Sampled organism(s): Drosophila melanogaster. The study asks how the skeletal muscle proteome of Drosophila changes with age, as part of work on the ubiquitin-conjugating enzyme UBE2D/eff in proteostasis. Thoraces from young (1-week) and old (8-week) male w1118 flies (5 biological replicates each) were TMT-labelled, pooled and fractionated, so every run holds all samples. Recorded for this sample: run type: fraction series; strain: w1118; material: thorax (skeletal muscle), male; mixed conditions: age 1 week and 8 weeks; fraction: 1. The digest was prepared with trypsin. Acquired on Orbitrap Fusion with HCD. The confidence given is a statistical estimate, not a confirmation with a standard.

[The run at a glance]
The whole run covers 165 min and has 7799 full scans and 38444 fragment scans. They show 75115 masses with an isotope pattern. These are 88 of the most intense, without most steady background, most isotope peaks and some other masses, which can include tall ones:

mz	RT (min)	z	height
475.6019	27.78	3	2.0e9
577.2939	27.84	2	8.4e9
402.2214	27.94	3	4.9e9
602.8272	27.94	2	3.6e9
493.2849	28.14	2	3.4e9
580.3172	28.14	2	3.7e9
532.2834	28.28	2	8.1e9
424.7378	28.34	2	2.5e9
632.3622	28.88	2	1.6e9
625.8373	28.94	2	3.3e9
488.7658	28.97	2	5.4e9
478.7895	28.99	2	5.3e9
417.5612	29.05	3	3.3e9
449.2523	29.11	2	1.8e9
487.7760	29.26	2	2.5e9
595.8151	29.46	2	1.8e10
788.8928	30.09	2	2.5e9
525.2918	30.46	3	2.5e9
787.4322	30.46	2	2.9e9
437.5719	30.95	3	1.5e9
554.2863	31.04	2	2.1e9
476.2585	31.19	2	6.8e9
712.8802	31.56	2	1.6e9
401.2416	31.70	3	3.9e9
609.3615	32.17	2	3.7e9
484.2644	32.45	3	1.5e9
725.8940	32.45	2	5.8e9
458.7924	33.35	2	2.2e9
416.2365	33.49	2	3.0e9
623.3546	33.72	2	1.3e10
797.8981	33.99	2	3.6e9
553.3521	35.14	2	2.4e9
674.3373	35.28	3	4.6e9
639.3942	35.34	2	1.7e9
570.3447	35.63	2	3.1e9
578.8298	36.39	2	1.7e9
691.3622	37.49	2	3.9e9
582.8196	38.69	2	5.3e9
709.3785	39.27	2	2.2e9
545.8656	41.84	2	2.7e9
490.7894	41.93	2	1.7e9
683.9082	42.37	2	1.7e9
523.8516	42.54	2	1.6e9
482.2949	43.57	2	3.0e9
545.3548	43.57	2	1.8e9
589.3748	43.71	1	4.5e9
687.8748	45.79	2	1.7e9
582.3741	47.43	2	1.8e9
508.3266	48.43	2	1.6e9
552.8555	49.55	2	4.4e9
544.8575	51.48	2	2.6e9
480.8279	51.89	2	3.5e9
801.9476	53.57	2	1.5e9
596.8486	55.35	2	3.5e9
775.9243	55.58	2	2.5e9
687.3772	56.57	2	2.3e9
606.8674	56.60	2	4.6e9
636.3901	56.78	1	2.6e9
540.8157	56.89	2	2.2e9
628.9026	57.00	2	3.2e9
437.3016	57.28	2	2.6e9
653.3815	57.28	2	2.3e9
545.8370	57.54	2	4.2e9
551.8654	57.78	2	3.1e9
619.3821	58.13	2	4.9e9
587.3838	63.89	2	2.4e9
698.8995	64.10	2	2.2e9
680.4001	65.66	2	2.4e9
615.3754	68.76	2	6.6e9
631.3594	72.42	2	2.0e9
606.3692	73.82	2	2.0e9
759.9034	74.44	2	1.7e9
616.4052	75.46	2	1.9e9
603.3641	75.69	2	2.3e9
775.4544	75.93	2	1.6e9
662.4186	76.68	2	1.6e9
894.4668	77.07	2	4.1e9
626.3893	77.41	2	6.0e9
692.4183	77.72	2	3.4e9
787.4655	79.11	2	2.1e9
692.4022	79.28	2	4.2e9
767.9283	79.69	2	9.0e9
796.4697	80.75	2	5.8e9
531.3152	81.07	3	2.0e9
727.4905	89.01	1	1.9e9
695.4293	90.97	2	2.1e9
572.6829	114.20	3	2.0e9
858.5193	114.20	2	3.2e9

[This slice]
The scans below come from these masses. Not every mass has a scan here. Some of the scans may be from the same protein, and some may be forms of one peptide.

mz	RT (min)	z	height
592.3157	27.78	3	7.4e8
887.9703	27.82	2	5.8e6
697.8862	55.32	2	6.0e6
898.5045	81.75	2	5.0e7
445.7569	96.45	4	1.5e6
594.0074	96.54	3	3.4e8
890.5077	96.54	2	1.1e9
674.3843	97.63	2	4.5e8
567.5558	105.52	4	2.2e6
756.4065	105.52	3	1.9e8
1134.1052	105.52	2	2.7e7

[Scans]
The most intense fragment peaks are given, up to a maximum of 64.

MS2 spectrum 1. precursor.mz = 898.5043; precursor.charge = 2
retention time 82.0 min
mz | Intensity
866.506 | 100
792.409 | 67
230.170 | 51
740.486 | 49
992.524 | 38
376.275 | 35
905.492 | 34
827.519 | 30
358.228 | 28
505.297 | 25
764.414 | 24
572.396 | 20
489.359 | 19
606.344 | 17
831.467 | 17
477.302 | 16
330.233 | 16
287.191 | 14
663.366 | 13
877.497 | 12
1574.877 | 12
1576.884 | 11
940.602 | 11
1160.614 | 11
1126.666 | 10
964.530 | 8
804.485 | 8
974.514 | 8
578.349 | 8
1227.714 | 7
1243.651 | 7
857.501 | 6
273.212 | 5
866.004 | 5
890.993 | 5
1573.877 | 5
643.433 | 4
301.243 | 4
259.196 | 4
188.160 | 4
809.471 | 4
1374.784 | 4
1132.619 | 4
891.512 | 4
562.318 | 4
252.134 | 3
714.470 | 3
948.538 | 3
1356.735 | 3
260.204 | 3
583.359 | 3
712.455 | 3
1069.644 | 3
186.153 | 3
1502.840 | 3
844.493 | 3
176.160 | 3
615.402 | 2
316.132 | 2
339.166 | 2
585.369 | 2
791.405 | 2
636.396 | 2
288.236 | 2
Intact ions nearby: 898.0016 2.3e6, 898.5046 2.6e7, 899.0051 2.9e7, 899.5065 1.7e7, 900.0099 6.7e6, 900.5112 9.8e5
Peak identities:
376.275,y1 +K[+229.1629]
489.359,y2 +L
636.396,y3 +M[+15.9949]
804.485,y5 +PA
891.512,y6 +S
287.191,b1 +[+229.1629]-G
358.228,b2 +A
505.297,b3 +F
606.344,b4 +T
663.366,b5 +G
792.409,b6 +E
905.492,b7 +I
992.524,b8 +S
1160.614,b10 +PA
572.396,y3-CH4SO
643.433,y4-CH4SO
740.486,y5-CH4SO
827.519,y6-CH4SO
940.602,y7-CH4SO
1069.644,y8-CH4SO
1126.666,y9-CH4SO
1227.714,y10-CH4SO
1374.784,y11-CH4SO
974.514,b8-H2O
1243.651,b11-CH4SO
1356.735,b12-CH4SO
259.196,a1
330.233,a2
477.302,a3
578.349,a4
764.414,a6
877.497,a7
964.530,a8
1132.619,a10
866.506,precursor-CH4SO++
316.132,int(PAM[+15.9949])
230.170,whole tag
Match: [+229.1629]-GAFTGEISPAM[+15.9949]LK[+229.1629]
Match confidence: 0.99
Protein: Triosephosphate isomerase (Tpi, P29613)

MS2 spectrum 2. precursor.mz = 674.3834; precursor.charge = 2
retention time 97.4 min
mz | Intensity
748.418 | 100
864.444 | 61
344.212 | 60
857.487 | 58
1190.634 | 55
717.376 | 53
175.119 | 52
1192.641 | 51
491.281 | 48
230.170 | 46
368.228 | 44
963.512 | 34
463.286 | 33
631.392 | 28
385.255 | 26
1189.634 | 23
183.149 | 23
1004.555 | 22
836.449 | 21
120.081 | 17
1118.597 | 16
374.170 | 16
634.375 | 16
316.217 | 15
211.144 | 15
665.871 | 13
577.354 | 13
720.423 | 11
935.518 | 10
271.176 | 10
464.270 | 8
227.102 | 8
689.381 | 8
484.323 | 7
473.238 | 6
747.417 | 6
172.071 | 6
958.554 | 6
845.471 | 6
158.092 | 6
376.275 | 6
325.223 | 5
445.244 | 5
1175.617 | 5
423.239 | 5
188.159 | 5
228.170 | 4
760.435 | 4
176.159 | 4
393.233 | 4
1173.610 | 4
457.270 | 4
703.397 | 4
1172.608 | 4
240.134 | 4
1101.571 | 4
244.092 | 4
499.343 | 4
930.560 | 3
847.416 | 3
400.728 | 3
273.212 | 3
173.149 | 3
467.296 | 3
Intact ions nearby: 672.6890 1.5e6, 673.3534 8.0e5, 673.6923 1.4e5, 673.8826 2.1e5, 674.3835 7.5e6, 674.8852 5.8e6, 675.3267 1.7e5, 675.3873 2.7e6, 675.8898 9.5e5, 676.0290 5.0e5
Peak identities:
175.119,y1 +R
385.255,y3 +PL
484.323,y4 +V
631.392,y5 +F
760.435,y6 +E
857.487,y7 +P
1004.555,y8 +F
344.212,b1 +[+229.1629]-N
491.281,b2 +F
717.376,b4 +PE
864.444,b5 +F
963.512,b6 +V
158.092,y1-NH3
271.176,y2-NH3
368.228,y3-NH3
467.296,y4-NH3
847.416,b5-NH3
316.217,a1
463.286,a2
689.381,a4
836.449,a5
935.518,a6
665.871,precursor-NH3++
183.149,int(PL-CO)
211.144,int(PL)
227.102,int(PE)
374.170,int(FPE)
473.238,int(PEFV)
120.081,immonium F
230.170,whole tag
Match: [+229.1629]-NFPEFVPLR
Match confidence: 0.99
Protein: V-type proton ATPase catalytic subunit A isoform 2 (Vha68-2, Q27331)

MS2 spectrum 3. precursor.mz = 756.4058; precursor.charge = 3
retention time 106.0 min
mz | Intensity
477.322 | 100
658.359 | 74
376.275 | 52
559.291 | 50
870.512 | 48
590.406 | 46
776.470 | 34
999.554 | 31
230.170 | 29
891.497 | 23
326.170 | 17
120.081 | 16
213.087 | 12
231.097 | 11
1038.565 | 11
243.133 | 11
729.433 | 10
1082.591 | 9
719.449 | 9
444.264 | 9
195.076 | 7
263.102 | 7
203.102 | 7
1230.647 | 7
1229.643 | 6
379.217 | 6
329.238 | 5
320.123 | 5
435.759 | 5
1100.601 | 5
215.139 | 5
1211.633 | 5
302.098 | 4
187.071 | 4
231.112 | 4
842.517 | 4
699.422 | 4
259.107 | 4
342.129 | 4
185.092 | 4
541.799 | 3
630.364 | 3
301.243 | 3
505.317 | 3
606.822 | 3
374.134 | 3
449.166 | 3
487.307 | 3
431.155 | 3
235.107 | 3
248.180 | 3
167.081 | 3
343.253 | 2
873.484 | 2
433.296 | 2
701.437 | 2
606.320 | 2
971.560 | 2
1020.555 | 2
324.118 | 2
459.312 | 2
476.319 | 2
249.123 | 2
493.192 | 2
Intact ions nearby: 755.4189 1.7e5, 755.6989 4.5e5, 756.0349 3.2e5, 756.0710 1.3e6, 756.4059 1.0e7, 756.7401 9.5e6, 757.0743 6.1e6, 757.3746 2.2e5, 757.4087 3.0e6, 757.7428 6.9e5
Peak identities:
376.275,y1 +K[+229.1629]
477.322,y2 +T
590.406,y3 +I
719.449,y4 +E
776.470,y5 +G
891.497,y6 +D
1038.565,y7 +F
329.238,b1 +[+229.1629]-V
444.264,b2 +D
559.291,b3 +D
658.359,b4 +V
870.512,b6 +VL
999.554,b7 +E
1100.601,b8 +T
1229.643,b9 +E
459.312,y2-H2O
701.437,y4-H2O
873.484,y6-H2O
1020.555,y7-H2O
1082.591,b8-H2O
1211.633,b9-H2O
301.243,a1
630.364,a4
842.517,a6
971.560,a7
187.071,int(GE)
203.102,int(ET-CO)
213.087,int(ET-H2O)
215.139,int(IT)
231.097,int(ET)
235.107,int(FD-CO)
243.133,int(LE)
263.102,int(FD)
302.098,int(DGE)
320.123,int(FDG)
449.166,int(EFDG)
493.192,int(TEFD)
120.081,immonium F
230.170,whole tag
1230.647,b9 isotope
Match: [+229.1629]-VDDVVLETEFDGEITK[+229.1629]
Match confidence: 0.99
Protein: V-type proton ATPase catalytic subunit A isoform 2 (Vha68-2, Q27331)

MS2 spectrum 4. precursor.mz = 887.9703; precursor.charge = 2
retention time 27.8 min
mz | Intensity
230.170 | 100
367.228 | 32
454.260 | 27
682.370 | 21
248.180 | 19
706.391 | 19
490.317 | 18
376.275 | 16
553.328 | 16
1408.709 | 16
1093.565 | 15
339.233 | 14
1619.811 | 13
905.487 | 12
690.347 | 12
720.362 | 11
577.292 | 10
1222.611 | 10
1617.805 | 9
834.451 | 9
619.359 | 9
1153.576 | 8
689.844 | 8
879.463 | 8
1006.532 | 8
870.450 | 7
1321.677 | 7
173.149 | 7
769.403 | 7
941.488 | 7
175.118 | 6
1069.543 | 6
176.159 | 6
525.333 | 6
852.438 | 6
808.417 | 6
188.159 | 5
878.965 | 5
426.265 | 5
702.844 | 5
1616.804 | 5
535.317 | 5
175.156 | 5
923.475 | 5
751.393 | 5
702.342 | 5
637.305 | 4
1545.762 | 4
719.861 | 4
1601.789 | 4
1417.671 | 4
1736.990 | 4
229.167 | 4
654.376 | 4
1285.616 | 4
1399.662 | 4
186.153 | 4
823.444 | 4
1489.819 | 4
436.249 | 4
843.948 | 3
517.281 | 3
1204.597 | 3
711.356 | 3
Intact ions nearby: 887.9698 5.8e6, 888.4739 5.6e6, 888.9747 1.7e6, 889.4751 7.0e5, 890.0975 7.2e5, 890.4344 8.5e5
Peak identities:
376.275,y1 +K[+229.1629]
490.317,y2 +N
619.359,y3 +E
706.391,y4 +S
834.451,y5 +Q
905.487,y6 +A
1006.532,y7 +T
1093.565,y8 +S
1222.611,y9 +E
1321.677,y10 +V
1408.709,y11 +S
367.228,b1 +[+229.1629]-H
454.260,b2 +S
553.328,b3 +V
682.370,b4 +E
769.403,b5 +S
870.450,b6 +T
941.488,b7 +A
1069.543,b8 +Q
1285.616,b10 +SE
1399.662,b11 +N
1204.597,y9-H2O
436.249,b2-H2O
535.317,b3-H2O
751.393,b5-H2O
852.438,b6-H2O
923.475,b7-H2O
339.233,a1
426.265,a2
525.333,a3
654.376,a4
878.965,precursor-H2O++
230.170,whole tag
879.463,precursor-H2O++ isotope
Match: [+229.1629]-HSVESTAQSENK[+229.1629]
Match confidence: 0.99
Protein: V-type proton ATPase catalytic subunit A isoform 2 (Vha68-2, Q27331)

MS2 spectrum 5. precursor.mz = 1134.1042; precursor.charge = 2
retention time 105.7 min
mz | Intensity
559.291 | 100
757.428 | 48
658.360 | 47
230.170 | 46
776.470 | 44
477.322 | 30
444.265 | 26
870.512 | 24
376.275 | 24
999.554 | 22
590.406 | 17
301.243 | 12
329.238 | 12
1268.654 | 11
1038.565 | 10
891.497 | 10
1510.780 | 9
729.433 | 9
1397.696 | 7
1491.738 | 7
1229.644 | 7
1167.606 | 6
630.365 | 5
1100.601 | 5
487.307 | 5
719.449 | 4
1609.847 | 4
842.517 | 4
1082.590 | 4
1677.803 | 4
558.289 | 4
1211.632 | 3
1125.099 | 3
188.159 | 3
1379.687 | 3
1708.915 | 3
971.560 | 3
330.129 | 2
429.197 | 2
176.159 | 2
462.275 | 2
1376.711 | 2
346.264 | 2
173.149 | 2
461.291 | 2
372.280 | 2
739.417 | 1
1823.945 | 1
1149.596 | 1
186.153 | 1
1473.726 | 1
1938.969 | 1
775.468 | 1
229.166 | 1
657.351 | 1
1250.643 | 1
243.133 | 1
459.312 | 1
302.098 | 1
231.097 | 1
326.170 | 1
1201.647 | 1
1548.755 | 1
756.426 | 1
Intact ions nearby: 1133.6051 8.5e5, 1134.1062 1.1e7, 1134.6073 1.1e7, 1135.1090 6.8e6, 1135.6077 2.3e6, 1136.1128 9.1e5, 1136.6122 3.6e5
Same neutral mass as scan 3, in a different charge state and at about the same time. The peaks in common include that scan's b9, y1, y2, y3, y4, y5, y6 and y7.
Peak identities:
376.275,y1 +K[+229.1629]
477.322,y2 +T
590.406,y3 +I
719.449,y4 +E
776.470,y5 +G
891.497,y6 +D
1038.565,y7 +F
1167.606,y8 +E
1268.654,y9 +T
1397.696,y10 +E
1510.780,y11 +L
1609.847,y12 +V
1708.915,y13 +V
1823.945,y14 +D
1938.969,y15 +D
329.238,b1 +[+229.1629]-V
444.265,b2 +D
559.291,b3 +D
658.360,b4 +V
757.428,b5 +V
870.512,b6 +L
999.554,b7 +E
1100.601,b8 +T
1229.644,b9 +E
1376.711,b10 +F
1491.738,b11 +D
1548.755,b12 +G
1677.803,b13 +E
459.312,y2-H2O
1149.596,y8-H2O
1250.643,y9-H2O
1379.687,y10-H2O
739.417,b5-H2O
1082.590,b8-H2O
1211.632,b9-H2O
1473.726,b11-H2O
301.243,a1
630.365,a4
729.433,a5
842.517,a6
971.560,a7
1201.647,a9
1125.099,precursor-H2O++
231.097,int(ET)
243.133,int(LE)
302.098,int(DGE)
330.129,int(DDV)
429.197,int(DDVV)
230.170,whole tag
Match: [+229.1629]-VDDVVLETEFDGEITK[+229.1629]
Match confidence: 0.99
Protein: V-type proton ATPase catalytic subunit A isoform 2 (Vha68-2, Q27331)

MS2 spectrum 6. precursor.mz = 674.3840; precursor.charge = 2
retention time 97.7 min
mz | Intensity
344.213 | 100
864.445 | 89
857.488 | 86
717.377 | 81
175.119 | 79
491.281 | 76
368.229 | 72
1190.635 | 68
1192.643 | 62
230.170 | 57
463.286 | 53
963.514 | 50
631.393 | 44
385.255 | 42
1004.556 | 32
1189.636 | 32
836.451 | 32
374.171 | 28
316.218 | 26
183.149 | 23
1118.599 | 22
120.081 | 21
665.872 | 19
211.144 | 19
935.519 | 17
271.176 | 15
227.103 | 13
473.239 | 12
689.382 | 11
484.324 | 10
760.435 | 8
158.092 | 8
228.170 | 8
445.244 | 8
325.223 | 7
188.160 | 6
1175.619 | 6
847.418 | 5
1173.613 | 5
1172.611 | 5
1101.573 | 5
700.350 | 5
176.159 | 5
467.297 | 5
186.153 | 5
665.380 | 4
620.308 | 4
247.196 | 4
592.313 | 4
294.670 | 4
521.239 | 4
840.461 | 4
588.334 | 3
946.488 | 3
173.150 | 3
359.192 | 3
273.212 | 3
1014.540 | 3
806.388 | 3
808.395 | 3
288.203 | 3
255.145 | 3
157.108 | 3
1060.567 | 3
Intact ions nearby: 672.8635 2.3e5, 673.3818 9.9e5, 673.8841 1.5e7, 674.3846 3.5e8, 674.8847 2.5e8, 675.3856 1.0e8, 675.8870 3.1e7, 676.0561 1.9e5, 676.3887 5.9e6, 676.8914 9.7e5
Same precursor as scan 2 and at about the same time. Recurring here: that scan's b6, y1, y3, y4, y5, y6, y7 and y8.
Peak identities:
175.119,y1 +R
288.203,y2 +L
385.255,y3 +P
484.324,y4 +V
631.393,y5 +F
760.435,y6 +E
857.488,y7 +P
1004.556,y8 +F
344.213,b1 +[+229.1629]-N
491.281,b2 +F
588.334,b3 +P
717.377,b4 +E
864.445,b5 +F
963.514,b6 +V
1060.567,b7 +P
157.108,y1-H2O
158.092,y1-NH3
271.176,y2-NH3
368.229,y3-NH3
467.297,y4-NH3
840.461,y7-NH3
700.350,b4-NH3
847.418,b5-NH3
946.488,b6-NH3
316.218,a1
463.286,a2
689.382,a4
836.451,a5
935.519,a6
665.380,precursor-H2O++
665.872,precursor-NH3++
183.149,int(PL-CO)
211.144,int(PL)
227.103,int(PE)
374.171,int(FPE)
473.239,int(PEFV)
521.239,int(FPEF)
120.081,immonium F
230.170,whole tag
Match: [+229.1629]-NFPEFVPLR
Match confidence: 0.99
Protein: V-type proton ATPase catalytic subunit A isoform 2 (Vha68-2, Q27331)

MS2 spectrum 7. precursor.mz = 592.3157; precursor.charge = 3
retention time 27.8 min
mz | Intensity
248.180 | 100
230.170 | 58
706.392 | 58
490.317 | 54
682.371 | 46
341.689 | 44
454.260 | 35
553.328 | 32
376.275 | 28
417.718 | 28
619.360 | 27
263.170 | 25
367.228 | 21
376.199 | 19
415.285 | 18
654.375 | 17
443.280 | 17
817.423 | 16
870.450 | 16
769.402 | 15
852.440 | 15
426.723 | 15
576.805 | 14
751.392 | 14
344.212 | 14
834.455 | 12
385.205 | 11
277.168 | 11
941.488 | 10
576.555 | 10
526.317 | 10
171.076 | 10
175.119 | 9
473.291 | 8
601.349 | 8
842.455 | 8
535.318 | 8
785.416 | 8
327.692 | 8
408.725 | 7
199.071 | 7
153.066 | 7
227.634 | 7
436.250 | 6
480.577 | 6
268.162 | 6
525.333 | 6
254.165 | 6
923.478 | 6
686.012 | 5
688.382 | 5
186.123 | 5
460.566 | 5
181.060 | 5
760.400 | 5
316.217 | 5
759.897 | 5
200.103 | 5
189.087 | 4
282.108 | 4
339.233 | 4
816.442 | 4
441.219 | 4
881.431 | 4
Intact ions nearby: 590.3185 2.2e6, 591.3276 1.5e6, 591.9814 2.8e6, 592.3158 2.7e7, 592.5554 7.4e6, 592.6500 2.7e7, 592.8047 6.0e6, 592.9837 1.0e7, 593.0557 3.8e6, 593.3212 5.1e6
Same neutral mass as scan 4, in a different charge state and at about the same time. Recurring here: that scan's b5, b6, b7, y1, y2, y3, y4 and y5.
Peak identities:
376.275,y1 +K[+229.1629]
490.317,y2 +N
619.360,y3 +E
706.392,y4 +S
834.455,y5 +Q
367.228,b1 +[+229.1629]-H
454.260,b2 +S
227.634,b2++
553.328,b3 +V
277.168,b3++
682.371,b4 +E
341.689,b4++
769.402,b5 +S
385.205,b5++
870.450,b6 +T
941.488,b7 +A
473.291,y2-NH3
601.349,y3-H2O
688.382,y4-H2O
816.442,y5-H2O
817.423,y5-NH3
408.725,y5-H2O++
436.250,b2-H2O
535.318,b3-H2O
268.162,b3-H2O++
751.392,b5-H2O
376.199,b5-H2O++
852.440,b6-H2O
426.723,b6-H2O++
923.478,b7-H2O
339.233,a1
525.333,a3
654.375,a4
842.455,a6
171.076,int(ST-H2O)
189.087,int(ST)
200.103,int(AQ)
230.170,whole tag
Match: [+229.1629]-HSVESTAQSENK[+229.1629]
Match confidence: 0.99
Protein: V-type proton ATPase catalytic subunit A isoform 2 (Vha68-2, Q27331)

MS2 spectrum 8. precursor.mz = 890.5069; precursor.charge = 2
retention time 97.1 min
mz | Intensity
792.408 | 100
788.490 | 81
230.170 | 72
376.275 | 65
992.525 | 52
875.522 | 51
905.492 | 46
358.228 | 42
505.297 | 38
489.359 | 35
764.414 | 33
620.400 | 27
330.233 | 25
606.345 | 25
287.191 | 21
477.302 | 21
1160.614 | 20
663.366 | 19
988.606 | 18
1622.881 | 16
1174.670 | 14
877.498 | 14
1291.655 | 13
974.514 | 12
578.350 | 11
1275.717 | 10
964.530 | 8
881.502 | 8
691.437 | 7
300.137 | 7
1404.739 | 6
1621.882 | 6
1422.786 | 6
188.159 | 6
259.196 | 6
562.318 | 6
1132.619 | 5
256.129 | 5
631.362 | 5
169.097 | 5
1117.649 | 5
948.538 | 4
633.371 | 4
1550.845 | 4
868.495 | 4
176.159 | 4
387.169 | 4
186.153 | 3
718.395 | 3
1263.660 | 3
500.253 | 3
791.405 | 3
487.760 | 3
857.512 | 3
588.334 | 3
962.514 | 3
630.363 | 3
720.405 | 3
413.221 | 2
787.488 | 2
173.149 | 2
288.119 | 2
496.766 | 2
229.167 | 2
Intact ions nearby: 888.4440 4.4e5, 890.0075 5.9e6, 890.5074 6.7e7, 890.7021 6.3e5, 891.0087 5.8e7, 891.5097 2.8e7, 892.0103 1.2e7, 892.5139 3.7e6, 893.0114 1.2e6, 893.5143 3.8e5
Compared with scan 1, this peptide measures about 15.99 Da lighter. The peaks in common include that scan's b4, b5, b6, b7, b8, b10, y1 and y2. Moved by the same mass: that scan's y3 to 620.400, y5 to 788.490, y6 to 875.522.
Peak identities:
376.275,y1 +K[+229.1629]
489.359,y2 +L
620.400,y3 +M
691.437,y4 +A
788.490,y5 +P
875.522,y6 +S
988.606,y7 +I
1117.649,y8 +E
1174.670,y9 +G
1275.717,y10 +T
1422.786,y11 +F
287.191,b1 +[+229.1629]-G
358.228,b2 +A
505.297,b3 +F
606.345,b4 +T
663.366,b5 +G
792.408,b6 +E
905.492,b7 +I
992.525,b8 +S
1160.614,b10 +PA
1291.655,b11 +M
1404.739,b12 +L
857.512,y6-H2O
588.334,b4-H2O
974.514,b8-H2O
259.196,a1
330.233,a2
477.302,a3
578.350,a4
764.414,a6
877.498,a7
964.530,a8
1132.619,a10
1263.660,a11
881.502,precursor-H2O++
169.097,int(PA)
256.129,int(SPA)
288.119,int(TGE)
300.137,int(PAM)
387.169,int(SPAM)
413.221,int(PAML)
230.170,whole tag
Match: [+229.1629]-GAFTGEISPAMLK[+229.1629]
Match confidence: 0.99
Protein: Triosephosphate isomerase (Tpi, P29613)

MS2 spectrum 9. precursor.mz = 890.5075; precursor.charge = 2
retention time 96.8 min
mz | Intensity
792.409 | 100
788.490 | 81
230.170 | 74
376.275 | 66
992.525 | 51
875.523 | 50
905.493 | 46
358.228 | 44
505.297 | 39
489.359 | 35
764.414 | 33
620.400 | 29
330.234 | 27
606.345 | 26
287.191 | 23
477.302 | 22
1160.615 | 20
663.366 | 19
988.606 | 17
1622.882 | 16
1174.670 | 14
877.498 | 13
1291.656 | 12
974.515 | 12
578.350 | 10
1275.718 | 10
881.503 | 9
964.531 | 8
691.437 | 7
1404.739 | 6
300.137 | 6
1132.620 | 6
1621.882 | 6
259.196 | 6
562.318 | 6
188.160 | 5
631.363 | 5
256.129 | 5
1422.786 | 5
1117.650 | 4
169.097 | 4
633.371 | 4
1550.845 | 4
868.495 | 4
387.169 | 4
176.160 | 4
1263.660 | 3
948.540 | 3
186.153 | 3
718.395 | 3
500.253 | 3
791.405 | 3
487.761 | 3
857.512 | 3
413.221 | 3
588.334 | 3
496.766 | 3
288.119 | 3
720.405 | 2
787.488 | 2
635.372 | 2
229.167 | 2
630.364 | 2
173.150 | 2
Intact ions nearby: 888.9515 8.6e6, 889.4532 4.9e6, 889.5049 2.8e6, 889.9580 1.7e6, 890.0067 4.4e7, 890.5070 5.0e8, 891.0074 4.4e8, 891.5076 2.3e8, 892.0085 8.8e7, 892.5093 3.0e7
Same precursor as scan 8 and at about the same time. Recurring here: scan 8's y4, y5, y6, y7, y8, y9, y10 and y11.
Peak identities:
376.275,y1 +K[+229.1629]
489.359,y2 +L
620.400,y3 +M
691.437,y4 +A
788.490,y5 +P
875.523,y6 +S
988.606,y7 +I
1117.650,y8 +E
1174.670,y9 +G
1275.718,y10 +T
1422.786,y11 +F
287.191,b1 +[+229.1629]-G
358.228,b2 +A
505.297,b3 +F
606.345,b4 +T
663.366,b5 +G
792.409,b6 +E
905.493,b7 +I
992.525,b8 +S
1160.615,b10 +PA
1291.656,b11 +M
1404.739,b12 +L
857.512,y6-H2O
588.334,b4-H2O
974.515,b8-H2O
259.196,a1
330.234,a2
477.302,a3
578.350,a4
635.372,a5
764.414,a6
877.498,a7
964.531,a8
1132.620,a10
1263.660,a11
881.503,precursor-H2O++
169.097,int(PA)
256.129,int(SPA)
288.119,int(TGE)
300.137,int(PAM)
387.169,int(SPAM)
413.221,int(PAML)
230.170,whole tag
Match: [+229.1629]-GAFTGEISPAMLK[+229.1629]
Match confidence: 0.99
Protein: Triosephosphate isomerase (Tpi, P29613)

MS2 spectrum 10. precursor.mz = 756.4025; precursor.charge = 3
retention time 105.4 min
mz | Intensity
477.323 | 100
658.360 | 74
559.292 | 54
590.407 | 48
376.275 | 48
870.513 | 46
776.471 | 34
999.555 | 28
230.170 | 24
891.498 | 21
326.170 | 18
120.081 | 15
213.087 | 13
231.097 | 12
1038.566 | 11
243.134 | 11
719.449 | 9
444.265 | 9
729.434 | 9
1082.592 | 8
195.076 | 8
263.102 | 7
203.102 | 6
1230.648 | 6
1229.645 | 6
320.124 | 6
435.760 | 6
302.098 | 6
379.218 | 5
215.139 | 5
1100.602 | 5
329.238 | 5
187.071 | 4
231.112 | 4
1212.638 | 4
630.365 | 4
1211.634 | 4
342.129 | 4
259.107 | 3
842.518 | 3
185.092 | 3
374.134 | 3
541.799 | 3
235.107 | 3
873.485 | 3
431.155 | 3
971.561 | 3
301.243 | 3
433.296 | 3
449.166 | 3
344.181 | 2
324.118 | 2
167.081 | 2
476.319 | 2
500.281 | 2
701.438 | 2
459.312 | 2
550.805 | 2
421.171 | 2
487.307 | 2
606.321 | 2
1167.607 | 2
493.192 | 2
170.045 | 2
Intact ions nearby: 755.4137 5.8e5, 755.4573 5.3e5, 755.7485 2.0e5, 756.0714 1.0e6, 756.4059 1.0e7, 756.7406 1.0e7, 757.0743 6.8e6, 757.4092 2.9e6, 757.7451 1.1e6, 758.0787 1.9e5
The same neutral mass as scan 5, at another charge and at about the same time. Shared peaks include that scan's y1, y2, y3, y4, y5, y6, y7 and y8.
Peak identities:
376.275,y1 +K[+229.1629]
477.323,y2 +T
590.407,y3 +I
719.449,y4 +E
776.471,y5 +G
891.498,y6 +D
1038.566,y7 +F
1167.607,y8 +E
329.238,b1 +[+229.1629]-V
444.265,b2 +D
559.292,b3 +D
658.360,b4 +V
870.513,b6 +VL
999.555,b7 +E
1100.602,b8 +T
1229.645,b9 +E
459.312,y2-H2O
701.438,y4-H2O
873.485,y6-H2O
1082.592,b8-H2O
1211.634,b9-H2O
301.243,a1
630.365,a4
842.518,a6
971.561,a7
187.071,int(GE)
203.102,int(ET-CO)
213.087,int(ET-H2O)
215.139,int(IT)
231.097,int(ET)
235.107,int(FD-CO)
243.134,int(LE)
263.102,int(FD)
302.098,int(DGE)
320.124,int(FDG)
326.170,int(LET-H2O)
344.181,int(LET)
449.166,int(EFDG)
493.192,int(TEFD)
120.081,immonium F
230.170,whole tag
1212.638,b9-H2O isotope
1230.648,b9 isotope
Match: [+229.1629]-VDDVVLETEFDGEITK[+229.1629]
Match confidence: 0.99
Protein: V-type proton ATPase catalytic subunit A isoform 2 (Vha68-2, Q27331)

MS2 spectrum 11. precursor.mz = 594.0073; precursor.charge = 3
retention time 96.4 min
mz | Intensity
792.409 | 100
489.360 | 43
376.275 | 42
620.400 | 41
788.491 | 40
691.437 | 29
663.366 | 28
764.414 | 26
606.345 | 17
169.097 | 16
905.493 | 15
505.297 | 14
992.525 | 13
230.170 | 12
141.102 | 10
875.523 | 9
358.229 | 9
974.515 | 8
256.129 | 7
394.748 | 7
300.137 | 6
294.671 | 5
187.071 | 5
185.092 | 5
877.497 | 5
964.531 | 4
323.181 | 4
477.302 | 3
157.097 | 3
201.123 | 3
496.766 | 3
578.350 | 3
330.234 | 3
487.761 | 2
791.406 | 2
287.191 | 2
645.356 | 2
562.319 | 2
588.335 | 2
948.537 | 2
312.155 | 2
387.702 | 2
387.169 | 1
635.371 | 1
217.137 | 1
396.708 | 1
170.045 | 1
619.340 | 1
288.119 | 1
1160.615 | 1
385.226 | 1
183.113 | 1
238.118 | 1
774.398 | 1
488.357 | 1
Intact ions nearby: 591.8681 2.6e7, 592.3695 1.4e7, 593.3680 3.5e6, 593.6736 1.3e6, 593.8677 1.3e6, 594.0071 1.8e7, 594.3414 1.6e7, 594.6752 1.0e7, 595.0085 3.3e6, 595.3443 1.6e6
Same neutral mass as scan 9, in a different charge state and at about the same time. Recurring here: scan 9's b8, b10, y1, y2, y3, y4, y5 and y6.
Peak identities:
376.275,y1 +K[+229.1629]
489.360,y2 +L
620.400,y3 +M
691.437,y4 +A
788.491,y5 +P
394.748,y5++
875.523,y6 +S
287.191,b1 +[+229.1629]-G
358.229,b2 +A
505.297,b3 +F
606.345,b4 +T
663.366,b5 +G
792.409,b6 +E
905.493,b7 +I
992.525,b8 +S
1160.615,b10 +PA
645.356,b5-H2O
774.398,b6-H2O
974.515,b8-H2O
330.234,a2
477.302,a3
578.350,a4
635.371,a5
764.414,a6
877.497,a7
964.531,a8
588.335,precursor-NH3+++
141.102,int(PA-CO)
157.097,int(SP-CO)
169.097,int(PA)
183.113,int(IS-H2O)
185.092,int(SP)
187.071,int(GE)
201.123,int(IS)
238.118,int(SPA-H2O)
256.129,int(SPA)
288.119,int(TGE)
300.137,int(PAM)
387.169,int(SPAM)
230.170,whole tag
Match: [+229.1629]-GAFTGEISPAMLK[+229.1629]
Match confidence: 0.99
Protein: Triosephosphate isomerase (Tpi, P29613)

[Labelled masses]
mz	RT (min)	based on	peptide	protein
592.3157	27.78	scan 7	[+229.1629]-HSVESTAQSENK[+229.1629]	Vha68-2
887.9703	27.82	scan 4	[+229.1629]-HSVESTAQSENK[+229.1629]	Vha68-2
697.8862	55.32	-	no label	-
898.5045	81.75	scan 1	[+229.1629]-GAFTGEISPAM[+15.9949]LK[+229.1629]	Tpi
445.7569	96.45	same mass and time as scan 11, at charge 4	[+229.1629]-GAFTGEISPAMLK[+229.1629]	Tpi
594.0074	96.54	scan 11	[+229.1629]-GAFTGEISPAMLK[+229.1629]	Tpi
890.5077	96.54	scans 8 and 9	[+229.1629]-GAFTGEISPAMLK[+229.1629]	Tpi
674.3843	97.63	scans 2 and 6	[+229.1629]-NFPEFVPLR	Vha68-2
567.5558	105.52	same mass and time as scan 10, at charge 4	[+229.1629]-VDDVVLETEFDGEITK[+229.1629]	Vha68-2
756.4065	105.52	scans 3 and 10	[+229.1629]-VDDVVLETEFDGEITK[+229.1629]	Vha68-2
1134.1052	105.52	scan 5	[+229.1629]-VDDVVLETEFDGEITK[+229.1629]	Vha68-2

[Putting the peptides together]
- Scans 2, 3, 4, 5, 6, 7 and 10: 3 peptides of V-type proton ATPase catalytic subunit A isoform 2 (Vha68-2, Q27331). These scans cover residues 184-199, 465-473 and 550-561 of its 614 residues.